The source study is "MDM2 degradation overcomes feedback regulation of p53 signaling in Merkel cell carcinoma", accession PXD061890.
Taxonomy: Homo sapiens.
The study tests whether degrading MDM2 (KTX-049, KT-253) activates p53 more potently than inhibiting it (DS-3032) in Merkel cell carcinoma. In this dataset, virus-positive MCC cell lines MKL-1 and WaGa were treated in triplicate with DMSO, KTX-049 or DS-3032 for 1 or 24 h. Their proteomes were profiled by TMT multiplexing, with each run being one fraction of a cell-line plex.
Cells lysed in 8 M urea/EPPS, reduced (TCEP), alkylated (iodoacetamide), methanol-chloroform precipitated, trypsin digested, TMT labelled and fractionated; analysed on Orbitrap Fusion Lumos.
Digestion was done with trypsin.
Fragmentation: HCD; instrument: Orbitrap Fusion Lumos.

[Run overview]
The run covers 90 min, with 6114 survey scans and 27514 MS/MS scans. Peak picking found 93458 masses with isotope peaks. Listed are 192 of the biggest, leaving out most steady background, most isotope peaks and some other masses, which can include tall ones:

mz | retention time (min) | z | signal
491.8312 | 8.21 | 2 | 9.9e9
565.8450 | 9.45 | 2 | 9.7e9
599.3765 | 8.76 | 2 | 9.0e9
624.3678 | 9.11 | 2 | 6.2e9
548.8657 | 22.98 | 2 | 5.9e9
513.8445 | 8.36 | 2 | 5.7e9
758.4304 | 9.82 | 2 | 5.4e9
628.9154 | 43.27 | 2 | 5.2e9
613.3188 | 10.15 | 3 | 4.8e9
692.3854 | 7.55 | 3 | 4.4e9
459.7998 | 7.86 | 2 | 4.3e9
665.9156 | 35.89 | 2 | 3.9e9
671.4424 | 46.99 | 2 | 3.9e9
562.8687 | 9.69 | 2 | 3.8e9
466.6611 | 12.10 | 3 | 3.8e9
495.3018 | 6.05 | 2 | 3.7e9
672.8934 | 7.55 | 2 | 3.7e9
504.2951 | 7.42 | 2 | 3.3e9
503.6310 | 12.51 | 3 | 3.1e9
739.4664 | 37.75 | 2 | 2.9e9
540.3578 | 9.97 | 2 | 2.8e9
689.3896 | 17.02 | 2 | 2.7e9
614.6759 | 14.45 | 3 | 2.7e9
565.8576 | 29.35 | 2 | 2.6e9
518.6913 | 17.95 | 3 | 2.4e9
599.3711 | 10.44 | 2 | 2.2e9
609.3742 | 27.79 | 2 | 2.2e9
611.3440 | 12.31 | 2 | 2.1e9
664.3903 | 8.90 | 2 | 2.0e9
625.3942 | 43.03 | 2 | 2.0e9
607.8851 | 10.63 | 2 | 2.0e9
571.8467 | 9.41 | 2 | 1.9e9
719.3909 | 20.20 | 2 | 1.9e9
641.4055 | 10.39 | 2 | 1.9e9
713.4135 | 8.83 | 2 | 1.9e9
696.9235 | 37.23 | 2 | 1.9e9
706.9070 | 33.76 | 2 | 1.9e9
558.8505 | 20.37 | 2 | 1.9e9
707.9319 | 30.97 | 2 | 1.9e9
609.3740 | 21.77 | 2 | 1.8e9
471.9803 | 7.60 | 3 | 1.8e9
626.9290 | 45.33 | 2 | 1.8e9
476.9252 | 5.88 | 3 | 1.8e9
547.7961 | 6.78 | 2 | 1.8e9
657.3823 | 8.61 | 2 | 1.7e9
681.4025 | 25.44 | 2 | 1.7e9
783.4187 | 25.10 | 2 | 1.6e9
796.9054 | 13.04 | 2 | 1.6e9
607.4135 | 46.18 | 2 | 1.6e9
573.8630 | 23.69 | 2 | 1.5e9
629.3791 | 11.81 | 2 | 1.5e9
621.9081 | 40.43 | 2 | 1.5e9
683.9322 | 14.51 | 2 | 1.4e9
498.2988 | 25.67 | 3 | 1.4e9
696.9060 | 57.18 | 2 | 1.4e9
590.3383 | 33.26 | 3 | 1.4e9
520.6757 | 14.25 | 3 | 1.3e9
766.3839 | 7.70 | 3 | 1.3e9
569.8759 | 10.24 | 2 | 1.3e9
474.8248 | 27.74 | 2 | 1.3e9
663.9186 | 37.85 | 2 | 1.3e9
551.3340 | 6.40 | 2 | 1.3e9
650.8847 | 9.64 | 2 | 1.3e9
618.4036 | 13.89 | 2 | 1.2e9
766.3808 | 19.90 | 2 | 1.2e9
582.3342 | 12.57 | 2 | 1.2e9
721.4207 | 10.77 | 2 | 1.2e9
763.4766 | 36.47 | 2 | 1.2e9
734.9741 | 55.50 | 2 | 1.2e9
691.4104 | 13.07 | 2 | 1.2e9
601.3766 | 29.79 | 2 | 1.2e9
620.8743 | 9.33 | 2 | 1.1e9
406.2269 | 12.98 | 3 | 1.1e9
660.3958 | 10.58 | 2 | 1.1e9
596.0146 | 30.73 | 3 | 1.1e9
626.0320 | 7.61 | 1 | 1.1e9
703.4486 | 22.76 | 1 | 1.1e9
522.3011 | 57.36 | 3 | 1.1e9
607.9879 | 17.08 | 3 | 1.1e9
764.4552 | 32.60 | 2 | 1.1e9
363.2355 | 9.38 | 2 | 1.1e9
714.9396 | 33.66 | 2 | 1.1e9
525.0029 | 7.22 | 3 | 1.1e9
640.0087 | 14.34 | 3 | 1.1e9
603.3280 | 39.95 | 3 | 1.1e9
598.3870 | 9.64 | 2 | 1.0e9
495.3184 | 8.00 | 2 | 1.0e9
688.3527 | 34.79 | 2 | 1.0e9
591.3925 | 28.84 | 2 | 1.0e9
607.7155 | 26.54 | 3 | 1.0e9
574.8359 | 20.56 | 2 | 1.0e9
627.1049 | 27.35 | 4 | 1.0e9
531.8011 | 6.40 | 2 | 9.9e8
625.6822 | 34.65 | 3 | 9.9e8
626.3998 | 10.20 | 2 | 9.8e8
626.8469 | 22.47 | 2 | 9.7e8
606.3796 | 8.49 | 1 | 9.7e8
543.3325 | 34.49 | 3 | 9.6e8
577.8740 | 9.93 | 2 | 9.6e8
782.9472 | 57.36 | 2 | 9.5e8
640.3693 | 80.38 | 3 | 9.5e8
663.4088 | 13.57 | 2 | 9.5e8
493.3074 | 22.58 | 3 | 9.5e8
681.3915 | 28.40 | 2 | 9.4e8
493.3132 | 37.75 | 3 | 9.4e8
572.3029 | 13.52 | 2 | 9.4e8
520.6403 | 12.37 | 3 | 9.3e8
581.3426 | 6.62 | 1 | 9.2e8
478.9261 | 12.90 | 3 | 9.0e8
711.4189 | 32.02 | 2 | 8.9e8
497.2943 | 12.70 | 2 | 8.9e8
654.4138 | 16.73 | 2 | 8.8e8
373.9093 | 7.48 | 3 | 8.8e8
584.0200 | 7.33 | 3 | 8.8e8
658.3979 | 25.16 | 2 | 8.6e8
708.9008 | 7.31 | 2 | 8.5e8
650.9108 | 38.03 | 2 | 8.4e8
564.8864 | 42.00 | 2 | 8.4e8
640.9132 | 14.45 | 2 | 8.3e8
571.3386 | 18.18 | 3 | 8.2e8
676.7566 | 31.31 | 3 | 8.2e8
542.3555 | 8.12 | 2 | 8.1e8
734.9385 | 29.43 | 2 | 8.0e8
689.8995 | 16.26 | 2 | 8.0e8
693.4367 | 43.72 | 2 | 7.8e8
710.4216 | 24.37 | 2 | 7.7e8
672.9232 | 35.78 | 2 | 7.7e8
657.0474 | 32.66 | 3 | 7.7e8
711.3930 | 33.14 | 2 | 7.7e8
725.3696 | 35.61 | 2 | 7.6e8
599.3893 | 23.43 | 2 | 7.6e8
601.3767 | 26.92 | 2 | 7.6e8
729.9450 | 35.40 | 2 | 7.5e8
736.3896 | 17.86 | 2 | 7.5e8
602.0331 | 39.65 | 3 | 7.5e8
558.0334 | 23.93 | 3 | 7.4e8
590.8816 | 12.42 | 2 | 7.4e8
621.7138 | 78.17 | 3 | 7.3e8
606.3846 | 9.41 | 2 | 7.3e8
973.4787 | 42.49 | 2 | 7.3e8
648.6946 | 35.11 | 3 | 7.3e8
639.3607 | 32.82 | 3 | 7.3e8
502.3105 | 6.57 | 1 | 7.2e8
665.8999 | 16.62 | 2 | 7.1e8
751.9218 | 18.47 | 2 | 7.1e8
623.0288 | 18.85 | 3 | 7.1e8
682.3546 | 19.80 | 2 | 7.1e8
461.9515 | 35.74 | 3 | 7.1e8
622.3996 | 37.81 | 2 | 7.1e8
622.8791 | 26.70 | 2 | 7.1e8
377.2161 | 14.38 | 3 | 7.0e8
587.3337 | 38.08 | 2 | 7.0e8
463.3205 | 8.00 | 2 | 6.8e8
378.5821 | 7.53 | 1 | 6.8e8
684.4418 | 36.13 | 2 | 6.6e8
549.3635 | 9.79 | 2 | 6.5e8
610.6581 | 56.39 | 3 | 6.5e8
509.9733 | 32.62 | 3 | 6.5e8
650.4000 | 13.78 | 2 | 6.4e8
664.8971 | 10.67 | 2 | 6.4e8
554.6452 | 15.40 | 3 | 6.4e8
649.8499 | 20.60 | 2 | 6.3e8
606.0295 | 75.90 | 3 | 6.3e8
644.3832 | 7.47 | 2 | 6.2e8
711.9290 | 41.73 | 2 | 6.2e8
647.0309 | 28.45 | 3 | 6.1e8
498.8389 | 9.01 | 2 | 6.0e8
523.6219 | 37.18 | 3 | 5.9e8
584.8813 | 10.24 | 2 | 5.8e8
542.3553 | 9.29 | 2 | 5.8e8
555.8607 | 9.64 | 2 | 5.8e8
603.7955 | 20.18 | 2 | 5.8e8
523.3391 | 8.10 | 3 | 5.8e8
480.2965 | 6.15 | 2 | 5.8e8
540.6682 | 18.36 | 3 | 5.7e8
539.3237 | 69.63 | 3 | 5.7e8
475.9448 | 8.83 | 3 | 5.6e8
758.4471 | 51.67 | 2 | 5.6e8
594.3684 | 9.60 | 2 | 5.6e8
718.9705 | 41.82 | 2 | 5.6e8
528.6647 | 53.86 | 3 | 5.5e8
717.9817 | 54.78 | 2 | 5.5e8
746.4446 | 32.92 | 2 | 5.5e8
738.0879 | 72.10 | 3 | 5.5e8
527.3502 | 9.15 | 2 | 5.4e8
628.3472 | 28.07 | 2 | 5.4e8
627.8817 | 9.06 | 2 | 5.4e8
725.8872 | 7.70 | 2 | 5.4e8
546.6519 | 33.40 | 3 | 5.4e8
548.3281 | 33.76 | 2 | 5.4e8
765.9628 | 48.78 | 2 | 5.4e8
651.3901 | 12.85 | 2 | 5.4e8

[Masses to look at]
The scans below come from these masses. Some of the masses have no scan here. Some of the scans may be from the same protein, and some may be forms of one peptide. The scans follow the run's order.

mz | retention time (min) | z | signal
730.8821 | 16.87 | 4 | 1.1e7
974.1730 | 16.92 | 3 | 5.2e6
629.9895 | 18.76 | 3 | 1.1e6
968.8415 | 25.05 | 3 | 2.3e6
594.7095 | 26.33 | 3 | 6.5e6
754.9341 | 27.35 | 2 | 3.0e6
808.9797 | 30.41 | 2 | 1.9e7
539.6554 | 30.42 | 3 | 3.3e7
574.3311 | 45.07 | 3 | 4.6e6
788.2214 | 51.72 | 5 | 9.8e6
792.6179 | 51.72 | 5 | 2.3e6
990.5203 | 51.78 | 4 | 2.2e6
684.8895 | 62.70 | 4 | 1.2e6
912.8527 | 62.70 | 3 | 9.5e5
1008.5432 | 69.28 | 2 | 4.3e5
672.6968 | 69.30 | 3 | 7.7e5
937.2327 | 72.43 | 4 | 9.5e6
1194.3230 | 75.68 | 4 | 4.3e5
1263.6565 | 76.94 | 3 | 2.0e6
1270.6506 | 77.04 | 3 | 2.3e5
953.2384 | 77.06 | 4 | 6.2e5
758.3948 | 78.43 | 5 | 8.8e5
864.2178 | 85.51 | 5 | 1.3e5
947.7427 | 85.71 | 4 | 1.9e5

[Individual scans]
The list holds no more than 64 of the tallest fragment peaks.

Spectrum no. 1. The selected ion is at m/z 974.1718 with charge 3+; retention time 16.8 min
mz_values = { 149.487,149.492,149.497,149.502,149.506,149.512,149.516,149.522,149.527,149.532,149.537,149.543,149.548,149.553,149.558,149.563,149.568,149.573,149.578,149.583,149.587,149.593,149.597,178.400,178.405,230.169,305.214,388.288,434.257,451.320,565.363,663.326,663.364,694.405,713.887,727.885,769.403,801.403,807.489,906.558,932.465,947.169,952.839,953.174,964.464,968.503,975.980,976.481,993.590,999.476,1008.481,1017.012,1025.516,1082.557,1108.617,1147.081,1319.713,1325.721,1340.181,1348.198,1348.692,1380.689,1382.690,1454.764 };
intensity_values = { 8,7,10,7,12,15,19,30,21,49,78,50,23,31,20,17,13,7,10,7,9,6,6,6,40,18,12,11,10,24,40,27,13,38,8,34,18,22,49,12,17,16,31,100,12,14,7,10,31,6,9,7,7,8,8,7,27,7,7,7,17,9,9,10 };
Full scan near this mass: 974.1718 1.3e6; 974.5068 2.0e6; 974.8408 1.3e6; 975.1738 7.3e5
Peptide: [+304.2071]-ENDK[+304.2071]TEEM[+15.9949]PNDSVLENK[+304.2071]
Certainty: near certain, 99%
Not ruled out: none in contention
Protein: Nuclear autoantigenic sperm protein (NASP, P49321)
Ions assigned: 451.320 y1, 565.363 y2, 694.405 y3, 807.489 y4, 906.558 y5, 993.590 y6, 1108.617 y7, 1319.713 y9, 434.257 b1, 663.326 b3, 1325.721 b6, 663.364 b6++, 1454.764 b7, 727.885 b7++, 801.403 b8++, 964.464 b11++, 952.839 prec-CH4SO+++, 968.503 prec-NH3+++, 305.214 whole tag, 953.174 prec-CH4SO+++ isotope

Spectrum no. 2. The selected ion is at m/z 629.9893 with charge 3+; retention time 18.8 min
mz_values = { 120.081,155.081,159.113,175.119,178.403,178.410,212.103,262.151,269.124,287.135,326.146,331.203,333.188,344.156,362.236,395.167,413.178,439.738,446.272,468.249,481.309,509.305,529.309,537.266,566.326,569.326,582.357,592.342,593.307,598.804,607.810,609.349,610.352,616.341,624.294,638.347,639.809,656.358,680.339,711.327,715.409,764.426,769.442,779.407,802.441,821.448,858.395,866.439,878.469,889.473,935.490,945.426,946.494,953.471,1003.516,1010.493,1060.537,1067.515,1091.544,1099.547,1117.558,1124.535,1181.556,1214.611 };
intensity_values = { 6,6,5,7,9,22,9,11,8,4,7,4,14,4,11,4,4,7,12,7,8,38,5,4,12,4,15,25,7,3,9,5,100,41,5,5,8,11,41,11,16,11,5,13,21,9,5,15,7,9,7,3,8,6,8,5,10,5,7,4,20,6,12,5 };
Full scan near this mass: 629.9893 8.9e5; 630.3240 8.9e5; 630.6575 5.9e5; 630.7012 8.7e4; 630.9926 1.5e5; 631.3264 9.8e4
Peptide: [+304.2071]-GFTPGGGGSSVSM[+15.9949]IASR
Certainty: near certain, 99%
Not ruled out: none in contention
Protein: Nuclear autoantigenic sperm protein (NASP, P49321)
Ions assigned: 175.119 y1, 262.151 y2, 333.188 y3, 446.272 y4, 593.307 y5, 680.339 y6, 779.407 y7, 866.439 y8, 953.471 y9, 1010.493 y10, 1067.515 y11, 1124.535 y12, 1181.556 y13, 639.809 y14++, 362.236 b1, 509.305 b2, 610.352 b3, 764.426 b5, 821.448 b6, 878.469 b7, 935.490 b8, 529.309 y5-CH4SO, 616.341 y6-CH4SO, 715.409 y7-CH4SO, 802.441 y8-CH4SO, 889.473 y9-CH4SO, 946.494 y10-CH4SO, 1003.516 y11-CH4SO, 1060.537 y12-CH4SO, 1117.558 y13-CH4SO, 1214.611 y14-CH4SO, 607.810 y14-CH4SO++, 592.342 b3-H2O, 1091.544 b10-H2O, 481.309 a2, 582.357 a3, 155.081 int(PG), 212.103 int(PGG), 269.124 int(PGGG), 326.146 int(PGGGG), 413.178 int(PGGGGS), 120.081 imm. F

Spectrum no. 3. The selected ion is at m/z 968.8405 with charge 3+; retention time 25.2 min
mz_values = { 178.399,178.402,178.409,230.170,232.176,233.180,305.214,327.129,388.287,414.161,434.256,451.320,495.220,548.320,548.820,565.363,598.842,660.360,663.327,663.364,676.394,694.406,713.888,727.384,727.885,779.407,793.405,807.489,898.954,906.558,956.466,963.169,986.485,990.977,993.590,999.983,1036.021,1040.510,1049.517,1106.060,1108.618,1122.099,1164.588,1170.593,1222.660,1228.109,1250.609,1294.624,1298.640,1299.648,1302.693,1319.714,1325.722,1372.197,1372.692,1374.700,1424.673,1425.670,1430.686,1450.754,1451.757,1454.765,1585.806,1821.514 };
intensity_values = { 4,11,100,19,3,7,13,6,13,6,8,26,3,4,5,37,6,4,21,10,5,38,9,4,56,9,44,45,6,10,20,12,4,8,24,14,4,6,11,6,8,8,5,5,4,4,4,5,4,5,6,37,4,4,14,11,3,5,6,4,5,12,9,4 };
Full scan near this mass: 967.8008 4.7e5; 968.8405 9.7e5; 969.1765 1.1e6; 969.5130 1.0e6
Relative to scan 1, the neutral mass is about 15.99 Da lighter. Shared peaks include scan 1's y1, y2, y3, y4, y5, y6, y7 and y9. Shifted by that mass, divided by the ion's charge: that scan's b8++ to 793.405, b11++ to 956.466.
Peptide: [+304.2071]-ENDK[+304.2071]TEEMPNDSVLENK[+304.2071]
Certainty: near certain, 99%
Not ruled out: none in contention
Protein: Nuclear autoantigenic sperm protein (NASP, P49321)
Ions assigned: 451.320 y1, 565.363 y2, 694.406 y3, 807.489 y4, 906.558 y5, 993.590 y6, 1108.618 y7, 1222.660 y8, 1319.714 y9, 660.360 y9++, 1450.754 y10, 434.256 b1, 663.327 b3, 548.320 b4++, 598.842 b5++, 1325.722 b6, 663.364 b6++, 1454.765 b7, 727.885 b7++, 1585.806 b8, 793.405 b8++, 898.954 b10++, 956.466 b11++, 999.983 b12++, 1049.517 b13++, 1106.060 b14++, 676.394 y3-H2O, 1302.693 y9-NH3, 990.977 b12-H2O++, 1040.510 b13-H2O++, 963.169 prec-NH3+++, 327.129 int(PND), 414.161 int(PNDS), 305.214 whole tag, 548.820 b4++ isotope, 1451.757 y10 isotope

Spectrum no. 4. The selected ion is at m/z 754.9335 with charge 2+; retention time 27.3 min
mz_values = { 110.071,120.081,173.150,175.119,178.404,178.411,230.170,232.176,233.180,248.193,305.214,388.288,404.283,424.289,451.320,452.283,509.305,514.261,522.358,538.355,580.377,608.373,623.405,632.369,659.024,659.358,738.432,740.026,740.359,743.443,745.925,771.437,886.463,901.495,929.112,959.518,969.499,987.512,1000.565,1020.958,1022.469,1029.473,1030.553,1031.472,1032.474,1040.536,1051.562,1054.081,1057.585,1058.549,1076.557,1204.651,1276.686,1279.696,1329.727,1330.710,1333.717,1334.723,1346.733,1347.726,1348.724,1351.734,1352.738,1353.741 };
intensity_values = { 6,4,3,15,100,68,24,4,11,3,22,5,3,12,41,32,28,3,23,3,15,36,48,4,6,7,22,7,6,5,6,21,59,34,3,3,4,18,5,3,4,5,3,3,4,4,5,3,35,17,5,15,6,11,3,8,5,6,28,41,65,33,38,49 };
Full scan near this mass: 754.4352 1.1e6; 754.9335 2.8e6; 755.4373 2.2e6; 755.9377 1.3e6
Peptide: [+304.2071]-FGVYDTAK[+304.2071]
Certainty: near certain, 99%
Not ruled out: none in contention
Protein: ADP/ATP translocase 3 (SLC25A6, P12236) (or a close relative)
Ions assigned: 451.320 y1, 522.358 y2, 623.405 y3, 738.432 y4, 901.495 y5, 1000.565 y6, 1057.585 y7, 452.283 b1, 509.305 b2, 608.373 b3, 771.437 b4, 886.463 b5, 987.512 b6, 1058.549 b7, 969.499 b6-H2O, 1040.536 b7-H2O, 424.289 a1, 580.377 a3, 743.443 a4, 959.518 a6, 1030.553 a7, 745.925 prec-H2O++, 120.081 imm. F, 305.214 whole tag

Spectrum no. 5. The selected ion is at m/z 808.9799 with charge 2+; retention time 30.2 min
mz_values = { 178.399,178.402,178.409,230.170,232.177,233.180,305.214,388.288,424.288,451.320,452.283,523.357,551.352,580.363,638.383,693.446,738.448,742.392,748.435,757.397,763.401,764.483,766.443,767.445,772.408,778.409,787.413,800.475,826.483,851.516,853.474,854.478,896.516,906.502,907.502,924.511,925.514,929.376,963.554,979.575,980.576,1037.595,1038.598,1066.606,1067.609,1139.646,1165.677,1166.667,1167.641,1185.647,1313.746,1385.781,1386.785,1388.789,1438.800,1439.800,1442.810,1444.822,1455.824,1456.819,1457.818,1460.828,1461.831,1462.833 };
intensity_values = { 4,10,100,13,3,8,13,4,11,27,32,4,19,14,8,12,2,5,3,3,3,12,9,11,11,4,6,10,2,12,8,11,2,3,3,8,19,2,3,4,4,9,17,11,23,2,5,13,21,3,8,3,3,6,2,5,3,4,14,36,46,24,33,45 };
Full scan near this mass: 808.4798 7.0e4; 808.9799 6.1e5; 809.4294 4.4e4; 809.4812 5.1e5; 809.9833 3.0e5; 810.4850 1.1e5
Peptide: [+304.2071]-FVSQSALEK[+304.2071]
Certainty: near certain, 99%
Not ruled out: none in contention
Protein: Bifunctional glutamate/proline--tRNA ligase (EPRS1, P07814)
Ions assigned: 451.320 y1, 580.363 y2, 693.446 y3, 764.483 y4, 851.516 y5, 979.575 y6, 1066.606 y7, 1165.677 y8, 452.283 b1, 551.352 b2, 638.383 b3, 766.443 b4, 853.474 b5, 924.511 b6, 1037.595 b7, 748.435 b4-H2O, 906.502 b6-H2O, 424.288 a1, 523.357 a2, 738.448 a4, 896.516 a6, 305.214 whole tag, 907.502 b6-H2O isotope, 980.576 y6 isotope

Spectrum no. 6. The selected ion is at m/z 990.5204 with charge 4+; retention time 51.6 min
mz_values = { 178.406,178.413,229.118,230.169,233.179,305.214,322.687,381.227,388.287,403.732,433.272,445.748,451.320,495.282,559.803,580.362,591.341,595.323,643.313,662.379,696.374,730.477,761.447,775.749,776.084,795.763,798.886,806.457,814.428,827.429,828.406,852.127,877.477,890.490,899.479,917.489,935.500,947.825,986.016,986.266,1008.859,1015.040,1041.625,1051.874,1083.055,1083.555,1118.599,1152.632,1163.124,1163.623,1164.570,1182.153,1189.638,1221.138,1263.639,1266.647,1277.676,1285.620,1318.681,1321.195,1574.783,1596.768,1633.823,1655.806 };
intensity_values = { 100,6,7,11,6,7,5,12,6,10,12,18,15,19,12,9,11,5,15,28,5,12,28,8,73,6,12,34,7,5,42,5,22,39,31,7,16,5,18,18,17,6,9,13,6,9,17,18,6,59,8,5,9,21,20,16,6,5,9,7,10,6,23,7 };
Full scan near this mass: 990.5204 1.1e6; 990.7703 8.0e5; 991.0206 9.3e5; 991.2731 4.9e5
Peptide: [+304.2071]-QGTAVEVEAESLDPTVK[+304.2071]PVDVGGDEPEEK[+304.2071] plus a sodium ion in place of a proton (+21.982 Da), site not determined
Certainty: very likely, 90%
Not ruled out: none in contention
Protein: Nuclear autoantigenic sperm protein (NASP, P49321)
Ions assigned: 451.320 y1, 580.362 y2, 806.457 y4, 403.732 y4++, 935.500 y5, 1164.570 y8, 1263.639 y9, 1596.768 y12, 798.886 y12++, 1015.040 y13++, 1163.623 y16++, 776.084 y16+++, 1221.138 y17++, 814.428 y17+++, 1277.676 y18++, 852.127 y18+++, 1321.195 y19++, 947.825 y21+++, 433.272 b1, 591.341 b3, 662.379 b4, 761.447 b5, 890.490 b6, 1118.599 b8, 1189.638 b9, 1318.681 b10, 1633.823 b13, 1182.153 b17++, 917.489 y5-H2O, 986.016 prec-H2O++++, 986.266 prec-NH3++++, 229.118 int(VE), 730.477 int(PTVK[+304.2071]), 305.214 whole tag

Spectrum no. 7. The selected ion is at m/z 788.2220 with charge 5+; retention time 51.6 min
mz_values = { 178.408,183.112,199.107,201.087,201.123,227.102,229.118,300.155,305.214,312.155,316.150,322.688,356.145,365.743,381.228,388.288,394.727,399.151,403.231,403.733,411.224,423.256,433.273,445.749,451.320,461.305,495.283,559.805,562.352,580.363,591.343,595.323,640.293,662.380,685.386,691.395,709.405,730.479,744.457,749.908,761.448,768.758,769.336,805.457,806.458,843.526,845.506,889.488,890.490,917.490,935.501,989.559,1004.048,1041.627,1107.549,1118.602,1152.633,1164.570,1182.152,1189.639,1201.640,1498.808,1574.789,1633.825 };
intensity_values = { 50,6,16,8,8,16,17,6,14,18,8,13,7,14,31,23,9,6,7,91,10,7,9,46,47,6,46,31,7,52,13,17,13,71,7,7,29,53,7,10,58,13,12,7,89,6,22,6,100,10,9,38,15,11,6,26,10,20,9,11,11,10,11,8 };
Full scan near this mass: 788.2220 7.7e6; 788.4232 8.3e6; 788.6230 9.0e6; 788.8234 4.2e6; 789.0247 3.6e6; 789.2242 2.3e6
Relative to scan 6, this peptide measures about 21.98 Da lighter. Shared peaks include that scan's b13, b17++, y1, y2, y4, y4++, y5 and y8. Moved by the same mass, divided by the ion's charge: scan 6's y12 to 1574.789, y13++ to 1004.048, y16++ to 1152.633, y16+++ to 768.758.
Peptide: [+304.2071]-QGTAVEVEAESLDPTVK[+304.2071]PVDVGGDEPEEK[+304.2071]
Certainty: near certain, 99%
Not ruled out: none in contention
Protein: Nuclear autoantigenic sperm protein (NASP, P49321)
Ions assigned: 451.320 y1, 580.363 y2, 709.405 y3, 806.458 y4, 403.733 y4++, 935.501 y5, 1107.549 y7, 1164.570 y8, 1574.789 y12, 1004.048 y13++, 1152.633 y16++, 768.758 y16+++, 433.273 b1, 591.343 b3, 662.380 b4, 761.448 b5, 890.490 b6, 989.559 b7, 1118.602 b8, 1189.639 b9, 1633.825 b13, 1182.152 b17++, 562.352 y2-H2O, 691.395 y3-H2O, 394.727 y4-H2O++, 917.490 y5-H2O, 1201.640 y17-NH3++, 183.112 int(SL-H2O), 199.107 int(PT), 201.087 int(EA), 201.123 int(SL), 227.102 int(EP), 229.118 int(VE), 300.155 int(AVE), 312.155 int(PVD), 316.150 int(SLD), 356.145 int(EPE), 399.151 int(GDEP), 411.224 int(PVDV), 730.479 int(PTVK[+304.2071]), 744.457 int(K[+304.2071]PVD), 305.214 whole tag

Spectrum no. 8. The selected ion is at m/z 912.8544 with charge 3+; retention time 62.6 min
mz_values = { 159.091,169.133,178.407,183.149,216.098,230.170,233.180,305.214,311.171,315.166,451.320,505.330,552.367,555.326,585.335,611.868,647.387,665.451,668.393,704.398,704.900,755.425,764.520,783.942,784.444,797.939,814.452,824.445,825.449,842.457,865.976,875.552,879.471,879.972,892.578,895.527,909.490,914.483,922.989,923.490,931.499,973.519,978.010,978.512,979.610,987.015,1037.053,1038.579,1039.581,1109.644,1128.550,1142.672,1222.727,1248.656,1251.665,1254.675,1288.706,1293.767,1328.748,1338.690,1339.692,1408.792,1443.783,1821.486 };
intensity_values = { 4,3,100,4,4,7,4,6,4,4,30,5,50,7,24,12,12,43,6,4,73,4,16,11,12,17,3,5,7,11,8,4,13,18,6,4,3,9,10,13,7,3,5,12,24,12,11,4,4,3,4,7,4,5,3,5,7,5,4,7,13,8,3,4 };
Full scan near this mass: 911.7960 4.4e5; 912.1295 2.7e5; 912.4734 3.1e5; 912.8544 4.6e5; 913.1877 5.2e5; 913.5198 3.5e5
Peptide: [+304.2071]-K[+304.2071]EENLADWYSQVITK[+304.2071]
Certainty: near certain, 99%
Not ruled out: none in contention
Protein: Bifunctional glutamate/proline--tRNA ligase (EPRS1, P07814)
Ions assigned: 451.320 y1, 552.367 y2, 665.451 y3, 764.520 y4, 892.578 y5, 979.610 y6, 1142.672 y7, 1328.748 y8, 1443.783 y9, 814.452 y11++, 1109.644 b4, 555.326 b4++, 1222.727 b5, 611.868 b5++, 1293.767 b6, 647.387 b6++, 1408.792 b7, 704.900 b7++, 797.939 b8++, 879.471 b9++, 922.989 b10++, 987.015 b11++, 875.552 y5-NH3, 978.010 b11-H2O++, 978.512 b11-NH3++, 216.098 int(SQ), 315.166 int(SQV), 159.091 imm. W, 305.214 whole tag, 879.972 b9++ isotope, 923.490 b10++ isotope

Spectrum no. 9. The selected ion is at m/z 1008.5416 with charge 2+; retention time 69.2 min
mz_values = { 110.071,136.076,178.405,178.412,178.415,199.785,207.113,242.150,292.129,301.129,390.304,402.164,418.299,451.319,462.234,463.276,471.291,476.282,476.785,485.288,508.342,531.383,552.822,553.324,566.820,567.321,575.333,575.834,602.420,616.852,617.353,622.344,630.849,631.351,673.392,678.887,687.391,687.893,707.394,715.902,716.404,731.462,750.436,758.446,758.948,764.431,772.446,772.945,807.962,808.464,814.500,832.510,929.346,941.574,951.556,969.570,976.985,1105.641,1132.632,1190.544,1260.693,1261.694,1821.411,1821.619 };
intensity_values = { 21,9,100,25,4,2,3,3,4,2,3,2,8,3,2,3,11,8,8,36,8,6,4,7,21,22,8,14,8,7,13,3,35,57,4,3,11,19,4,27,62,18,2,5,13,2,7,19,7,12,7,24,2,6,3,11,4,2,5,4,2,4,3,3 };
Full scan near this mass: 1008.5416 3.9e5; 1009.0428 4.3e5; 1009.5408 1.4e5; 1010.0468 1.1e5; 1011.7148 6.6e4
Peptide: [+304.2071]-LLAETHYQLGLAYGY
Certainty: near certain, 99%
Not ruled out: none in contention
Protein: Nuclear autoantigenic sperm protein (NASP, P49321)
Ions assigned: 402.164 y3, 418.299 b1, 531.383 b2, 602.420 b3, 731.462 b4, 832.510 b5, 969.570 b6, 1132.632 b7, 566.820 b7++, 1260.693 b8, 630.849 b8++, 687.391 b9++, 715.902 b10++, 772.446 b11++, 807.962 b12++, 814.500 b5-H2O, 951.556 b6-H2O, 707.394 b10-NH3++, 390.304 a1, 941.574 a6, 242.150 int(GLA), 292.129 int(AYG), 462.234 int(YQLG), 110.071 imm. H, 136.076 imm. Y, 567.321 b7++ isotope, 687.893 b9++ isotope, 808.464 b12++ isotope

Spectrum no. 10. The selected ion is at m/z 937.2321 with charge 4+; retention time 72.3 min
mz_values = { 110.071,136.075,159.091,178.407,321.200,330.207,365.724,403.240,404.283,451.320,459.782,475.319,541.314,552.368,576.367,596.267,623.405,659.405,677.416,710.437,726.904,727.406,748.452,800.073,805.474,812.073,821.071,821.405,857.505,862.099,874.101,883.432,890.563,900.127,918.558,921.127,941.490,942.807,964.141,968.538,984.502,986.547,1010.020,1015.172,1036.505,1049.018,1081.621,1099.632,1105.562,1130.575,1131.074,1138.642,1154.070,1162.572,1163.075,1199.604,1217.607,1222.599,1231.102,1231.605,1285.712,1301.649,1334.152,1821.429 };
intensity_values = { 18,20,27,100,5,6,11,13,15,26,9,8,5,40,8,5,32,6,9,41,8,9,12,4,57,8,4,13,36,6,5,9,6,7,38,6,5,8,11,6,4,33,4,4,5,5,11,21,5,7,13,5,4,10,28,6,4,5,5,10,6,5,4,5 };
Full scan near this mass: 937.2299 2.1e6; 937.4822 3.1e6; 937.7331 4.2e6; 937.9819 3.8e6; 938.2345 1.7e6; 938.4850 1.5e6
Peptide: [+304.2071]-VATTAGLYGSNLM[+15.9949]EHTEIDHWLEFSATK[+304.2071]
Certainty: near certain, 99%
Not ruled out: none in contention
Protein: Bifunctional glutamate/proline--tRNA ligase (EPRS1, P07814)
Ions assigned: 451.320 y1, 552.368 y2, 623.405 y3, 710.437 y4, 857.505 y5, 986.547 y6, 1099.632 y7, 1285.712 y8, 404.283 b1, 475.319 b2, 576.367 b3, 677.416 b4, 748.452 b5, 805.474 b6, 918.558 b7, 1081.621 b8, 1138.642 b9, 1162.572 b19++, 1231.102 b20++, 821.071 b20+++, 968.538 y6-H2O, 541.314 y7-H2O++, 659.405 b4-H2O, 1154.070 b19-NH3++, 1222.599 b20-NH3++, 890.563 a7, 110.071 imm. H, 136.075 imm. Y, 159.091 imm. W, 1163.075 b19++ isotope, 1231.605 b20++ isotope

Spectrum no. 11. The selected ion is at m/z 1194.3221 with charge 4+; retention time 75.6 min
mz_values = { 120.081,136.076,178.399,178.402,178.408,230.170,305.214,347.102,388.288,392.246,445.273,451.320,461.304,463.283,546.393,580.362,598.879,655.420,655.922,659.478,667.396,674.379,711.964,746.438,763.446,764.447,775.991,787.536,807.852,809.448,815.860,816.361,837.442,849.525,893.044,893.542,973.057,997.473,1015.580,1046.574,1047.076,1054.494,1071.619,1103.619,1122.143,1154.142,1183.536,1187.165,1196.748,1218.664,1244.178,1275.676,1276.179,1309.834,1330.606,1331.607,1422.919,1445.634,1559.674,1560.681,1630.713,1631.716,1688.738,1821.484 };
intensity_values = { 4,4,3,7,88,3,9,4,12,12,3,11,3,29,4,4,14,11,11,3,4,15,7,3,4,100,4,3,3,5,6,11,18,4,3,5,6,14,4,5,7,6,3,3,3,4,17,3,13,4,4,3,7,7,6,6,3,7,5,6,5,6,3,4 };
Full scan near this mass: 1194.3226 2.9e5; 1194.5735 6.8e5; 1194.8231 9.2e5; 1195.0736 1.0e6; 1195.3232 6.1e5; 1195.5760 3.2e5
Peptide: no reliable match

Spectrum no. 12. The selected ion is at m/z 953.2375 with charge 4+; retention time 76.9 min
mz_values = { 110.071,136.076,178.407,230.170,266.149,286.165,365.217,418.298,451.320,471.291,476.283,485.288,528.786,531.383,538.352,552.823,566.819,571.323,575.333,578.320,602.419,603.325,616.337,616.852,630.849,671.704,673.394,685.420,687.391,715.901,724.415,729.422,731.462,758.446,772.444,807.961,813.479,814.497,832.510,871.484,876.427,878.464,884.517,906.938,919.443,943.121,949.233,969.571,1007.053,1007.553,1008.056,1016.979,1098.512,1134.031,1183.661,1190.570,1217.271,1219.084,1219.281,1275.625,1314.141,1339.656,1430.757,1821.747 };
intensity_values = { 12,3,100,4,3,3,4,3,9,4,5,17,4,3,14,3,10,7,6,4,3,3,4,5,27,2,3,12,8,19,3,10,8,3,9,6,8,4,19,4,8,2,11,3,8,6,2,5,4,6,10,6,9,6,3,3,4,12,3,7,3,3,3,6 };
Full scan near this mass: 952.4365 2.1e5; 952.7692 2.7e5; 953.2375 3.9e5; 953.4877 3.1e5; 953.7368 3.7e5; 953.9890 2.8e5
Compared with scan 9, this peptide measures about 1793.85 Da heavier. The peaks in common include scan 9's b5, b6, b7++, b8++, b9++, b10++, b11++ and b12++.
Peptide: [+304.2071]-LLAETHYQLGLAYGYNSQYDEAVAQFSK[+304.2071] with a sodium ion in place of a proton (+21.982 Da); the site is not settled
Certainty: very likely, 90%
Not ruled out: none in contention
Protein: Nuclear autoantigenic sperm protein (NASP, P49321)
Ions assigned: 451.320 y1, 538.352 y2, 685.420 y3, 813.479 y4, 884.517 y5, 1183.661 y8, 906.938 y13++, 1016.979 y15++, 1098.512 y16++, 1134.031 y17++, 1190.570 y18++, 1219.084 y19++, 1275.625 y20++, 1339.656 y21++, 418.298 b1, 531.383 b2, 602.419 b3, 731.462 b4, 832.510 b5, 969.571 b6, 485.288 b6++, 566.819 b7++, 630.849 b8++, 687.391 b9++, 715.901 b10++, 772.444 b11++, 807.961 b12++, 1314.141 b20++, 814.497 b5-H2O, 476.283 b6-H2O++, 110.071 imm. H, 136.076 imm. Y

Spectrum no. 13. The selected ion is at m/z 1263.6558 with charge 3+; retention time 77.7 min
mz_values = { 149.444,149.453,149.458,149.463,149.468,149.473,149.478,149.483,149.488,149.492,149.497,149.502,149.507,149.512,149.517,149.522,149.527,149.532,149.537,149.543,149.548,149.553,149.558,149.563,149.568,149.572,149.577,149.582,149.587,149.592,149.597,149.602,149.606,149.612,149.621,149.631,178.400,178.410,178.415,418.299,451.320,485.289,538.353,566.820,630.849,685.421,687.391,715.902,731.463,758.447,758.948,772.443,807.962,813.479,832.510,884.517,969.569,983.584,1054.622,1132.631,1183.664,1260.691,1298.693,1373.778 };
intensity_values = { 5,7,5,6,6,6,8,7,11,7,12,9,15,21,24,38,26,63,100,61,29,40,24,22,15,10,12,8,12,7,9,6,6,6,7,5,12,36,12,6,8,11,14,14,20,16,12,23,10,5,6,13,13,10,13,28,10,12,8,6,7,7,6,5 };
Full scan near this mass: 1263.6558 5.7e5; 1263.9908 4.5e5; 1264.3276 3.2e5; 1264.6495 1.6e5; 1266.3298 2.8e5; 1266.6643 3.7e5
Peptide: [+304.2071]-LLAETHYQLGLAYGYNSQYDEAVAQFSK[+304.2071] selected as M+1
Certainty: near certain, 98%
Not ruled out: none in contention
Protein: Nuclear autoantigenic sperm protein (NASP, P49321)
Ions assigned: 451.320 y1, 538.353 y2, 685.421 y3, 813.479 y4, 884.517 y5, 983.584 y6, 1054.622 y7, 1183.664 y8, 1298.693 y9, 418.299 b1, 731.463 b4, 832.510 b5, 969.569 b6, 485.289 b6++, 1132.631 b7, 566.820 b7++, 1260.691 b8, 630.849 b8++, 1373.778 b9, 687.391 b9++, 715.902 b10++, 772.443 b11++, 807.962 b12++

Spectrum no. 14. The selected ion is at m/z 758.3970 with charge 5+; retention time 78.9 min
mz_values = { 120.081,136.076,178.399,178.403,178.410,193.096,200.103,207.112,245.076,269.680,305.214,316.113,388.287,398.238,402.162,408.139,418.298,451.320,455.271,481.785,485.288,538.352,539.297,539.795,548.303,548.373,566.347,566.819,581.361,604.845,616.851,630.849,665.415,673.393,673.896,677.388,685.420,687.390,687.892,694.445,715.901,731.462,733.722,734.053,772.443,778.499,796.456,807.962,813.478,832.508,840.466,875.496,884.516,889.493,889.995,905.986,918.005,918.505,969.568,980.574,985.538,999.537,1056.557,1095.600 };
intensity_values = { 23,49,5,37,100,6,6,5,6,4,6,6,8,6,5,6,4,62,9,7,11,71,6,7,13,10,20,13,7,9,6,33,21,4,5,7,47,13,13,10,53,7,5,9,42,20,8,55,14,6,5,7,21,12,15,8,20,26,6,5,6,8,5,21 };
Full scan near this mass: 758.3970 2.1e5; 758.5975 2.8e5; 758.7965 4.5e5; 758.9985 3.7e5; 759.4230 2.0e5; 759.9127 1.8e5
Relative to scan 12, the neutral mass is about 21.97 Da lighter. Shared peaks include that scan's b10++, b11++, b12++, y1, y2, y3, y4 and y5.
Peptide: [+304.2071]-LLAETHYQLGLAYGYNSQYDEAVAQFSK[+304.2071]
Certainty: near certain, 99%
Not ruled out: none in contention
Protein: Nuclear autoantigenic sperm protein (NASP, P49321)
Ions assigned: 451.320 y1, 538.352 y2, 269.680 y2++, 685.420 y3, 813.478 y4, 884.516 y5, 418.298 b1, 731.462 b4, 832.508 b5, 969.568 b6, 485.288 b6++, 566.819 b7++, 630.849 b8++, 687.390 b9++, 715.901 b10++, 772.443 b11++, 807.962 b12++, 889.493 b13++, 918.005 b14++, 999.537 b15++, 1056.557 b16++, 796.456 y4-NH3, 398.238 y4-H2O++, 200.103 int(AQ), 245.076 int(DE), 316.113 int(DEA), 408.139 int(YDE), 120.081 imm. F, 136.076 imm. Y, 305.214 whole tag, 687.892 b9++ isotope, 889.995 b13++ isotope, 918.505 b14++ isotope

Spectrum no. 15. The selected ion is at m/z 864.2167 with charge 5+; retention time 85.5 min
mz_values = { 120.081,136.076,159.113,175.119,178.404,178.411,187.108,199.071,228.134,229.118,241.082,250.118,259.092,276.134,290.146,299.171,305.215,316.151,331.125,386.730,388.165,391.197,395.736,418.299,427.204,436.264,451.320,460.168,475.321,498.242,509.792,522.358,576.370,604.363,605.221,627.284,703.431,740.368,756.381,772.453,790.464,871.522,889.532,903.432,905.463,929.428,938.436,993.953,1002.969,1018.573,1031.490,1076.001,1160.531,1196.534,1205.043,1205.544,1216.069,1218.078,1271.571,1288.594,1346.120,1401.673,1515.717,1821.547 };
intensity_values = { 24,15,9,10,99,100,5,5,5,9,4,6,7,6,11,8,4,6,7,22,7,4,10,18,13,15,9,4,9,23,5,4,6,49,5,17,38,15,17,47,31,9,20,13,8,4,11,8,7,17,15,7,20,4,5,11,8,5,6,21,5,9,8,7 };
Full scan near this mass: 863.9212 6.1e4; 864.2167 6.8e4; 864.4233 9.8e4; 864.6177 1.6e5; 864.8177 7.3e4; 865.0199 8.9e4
Peptide: [+304.2071]-LGEVSVESENYVQAVEEFQSC[+57.0215]LNLQEQYLEAHDR
Certainty: near certain, 99%
Not ruled out: none in contention
Protein: Nuclear autoantigenic sperm protein (NASP, P49321)
Ions assigned: 175.119 y1, 290.146 y2, 427.204 y3, 498.242 y4, 627.284 y5, 740.368 y6, 903.432 y7, 1031.490 y8, 1160.531 y9, 1288.594 y10, 1401.673 y11, 1515.717 y12, 938.436 y15++, 1076.001 y17++, 1205.043 y19++, 1205.544 y30+++, 418.299 b1, 475.321 b2, 604.363 b3, 703.431 b4, 790.464 b5, 889.532 b6, 1018.573 b7, 1271.571 y10-NH3, 929.428 y15-H2O++, 993.953 y16-NH3++, 1196.534 y19-NH3++, 772.453 b5-H2O, 871.522 b6-H2O, 576.370 a3, 159.113 int(VS-CO), 187.108 int(VS), 228.134 int(VQ), 229.118 int(EV), 241.082 int(EE-H2O), 259.092 int(EE), 276.134 int(FQ), 299.171 int(VQA), 316.151 int(EVS), 331.125 int(SEN), 388.165 int(C[+57.0215]LN), 391.197 int(YVQ), 460.168 int(ESEN), 120.081 imm. F, 136.076 imm. Y, 305.215 whole tag

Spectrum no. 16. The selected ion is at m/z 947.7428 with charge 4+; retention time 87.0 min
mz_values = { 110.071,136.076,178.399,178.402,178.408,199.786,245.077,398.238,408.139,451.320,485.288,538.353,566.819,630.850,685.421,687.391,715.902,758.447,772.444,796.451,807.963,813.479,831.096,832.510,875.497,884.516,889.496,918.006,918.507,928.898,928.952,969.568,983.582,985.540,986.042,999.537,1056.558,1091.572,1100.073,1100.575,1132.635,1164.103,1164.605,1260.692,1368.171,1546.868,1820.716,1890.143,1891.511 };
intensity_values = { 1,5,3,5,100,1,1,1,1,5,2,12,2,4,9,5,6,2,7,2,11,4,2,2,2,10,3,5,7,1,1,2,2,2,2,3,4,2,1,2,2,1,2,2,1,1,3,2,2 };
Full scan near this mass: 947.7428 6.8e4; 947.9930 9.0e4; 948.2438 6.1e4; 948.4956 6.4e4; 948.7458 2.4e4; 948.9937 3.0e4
Same neutral mass as scan 14, at another charge, but 8 min later. Recurring here: scan 14's b14++, b15++, b16++, y1, y2, y3, y4 and y5.
Peptide: [+304.2071]-LLAETHYQLGLAYGYNSQYDEAVAQFSK[+304.2071]
Certainty: near certain, 99%
Not ruled out: none in contention
Protein: Nuclear autoantigenic sperm protein (NASP, P49321)
Ions assigned: 451.320 y1, 538.353 y2, 685.421 y3, 813.479 y4, 884.516 y5, 983.582 y6, 832.510 b5, 969.568 b6, 485.288 b6++, 1132.635 b7, 566.819 b7++, 1260.692 b8, 630.850 b8++, 687.391 b9++, 715.902 b10++, 772.444 b11++, 807.963 b12++, 889.496 b13++, 918.006 b14++, 999.537 b15++, 1056.558 b16++, 1100.073 b17++, 1164.103 b18++, 796.451 y4-NH3, 398.238 y4-H2O++, 245.077 int(DE), 408.139 int(YDE), 110.071 imm. H, 136.076 imm. Y, 918.507 b14++ isotope, 1100.575 b17++ isotope, 1164.605 b18++ isotope

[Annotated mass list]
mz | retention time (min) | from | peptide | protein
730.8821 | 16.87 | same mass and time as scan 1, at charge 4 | [+304.2071]-ENDK[+304.2071]TEEM[+15.9949]PNDSVLENK[+304.2071] | NASP
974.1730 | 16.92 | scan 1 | [+304.2071]-ENDK[+304.2071]TEEM[+15.9949]PNDSVLENK[+304.2071] | NASP
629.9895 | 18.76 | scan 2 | [+304.2071]-GFTPGGGGSSVSM[+15.9949]IASR | NASP
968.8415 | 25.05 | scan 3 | [+304.2071]-ENDK[+304.2071]TEEMPNDSVLENK[+304.2071] | NASP
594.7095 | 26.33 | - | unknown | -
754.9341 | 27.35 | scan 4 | [+304.2071]-FGVYDTAK[+304.2071] | SLC25A6 (or a close relative)
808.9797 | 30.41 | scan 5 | [+304.2071]-FVSQSALEK[+304.2071] | EPRS1
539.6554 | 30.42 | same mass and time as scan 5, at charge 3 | [+304.2071]-FVSQSALEK[+304.2071] | EPRS1
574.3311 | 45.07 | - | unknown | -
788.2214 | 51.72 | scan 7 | [+304.2071]-QGTAVEVEAESLDPTVK[+304.2071]PVDVGGDEPEEK[+304.2071] | NASP
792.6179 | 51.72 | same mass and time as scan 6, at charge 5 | [+304.2071]-QGTAVEVEAESLDPTVK[+304.2071]PVDVGGDEPEEK[+304.2071] + a sodium ion in place of a proton (+21.982 Da) (site open) | NASP
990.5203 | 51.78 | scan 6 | [+304.2071]-QGTAVEVEAESLDPTVK[+304.2071]PVDVGGDEPEEK[+304.2071] plus a sodium ion in place of a proton (+21.982 Da), site not determined | NASP
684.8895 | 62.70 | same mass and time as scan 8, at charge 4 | [+304.2071]-K[+304.2071]EENLADWYSQVITK[+304.2071] | EPRS1
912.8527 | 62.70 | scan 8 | [+304.2071]-K[+304.2071]EENLADWYSQVITK[+304.2071] | EPRS1
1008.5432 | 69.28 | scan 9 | [+304.2071]-LLAETHYQLGLAYGY | NASP
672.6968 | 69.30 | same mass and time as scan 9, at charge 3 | [+304.2071]-LLAETHYQLGLAYGY | NASP
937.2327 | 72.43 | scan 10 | [+304.2071]-VATTAGLYGSNLM[+15.9949]EHTEIDHWLEFSATK[+304.2071] | EPRS1
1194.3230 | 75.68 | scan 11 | unknown | -
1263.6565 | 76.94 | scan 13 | [+304.2071]-LLAETHYQLGLAYGYNSQYDEAVAQFSK[+304.2071] selected as M+1 | NASP
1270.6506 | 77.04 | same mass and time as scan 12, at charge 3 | [+304.2071]-LLAETHYQLGLAYGYNSQYDEAVAQFSK[+304.2071] + a sodium ion in place of a proton (+21.982 Da) (site open) | NASP
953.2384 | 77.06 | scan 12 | [+304.2071]-LLAETHYQLGLAYGYNSQYDEAVAQFSK[+304.2071] with a sodium ion in place of a proton (+21.982 Da) (unlocalised) | NASP
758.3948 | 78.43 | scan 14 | [+304.2071]-LLAETHYQLGLAYGYNSQYDEAVAQFSK[+304.2071] | NASP
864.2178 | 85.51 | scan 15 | [+304.2071]-LGEVSVESENYVQAVEEFQSC[+57.0215]LNLQEQYLEAHDR | NASP
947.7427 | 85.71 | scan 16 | [+304.2071]-LLAETHYQLGLAYGYNSQYDEAVAQFSK[+304.2071] | NASP

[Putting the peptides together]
- Scans 1, 2, 3, 6, 7, 9, 12, 13, 14, 15 and 16: 6 peptides of Nuclear autoantigenic sperm protein (NASP, P49321). These scans cover residues 289-317, 486-502, 548-609 and 681-697 of its 788 residues.
- Scans 5, 8 and 10: 3 peptides of Bifunctional glutamate/proline--tRNA ligase (EPRS1, P07814). These scans cover residues 61-88, 1020-1034 and 1081-1089 of its 1512 residues.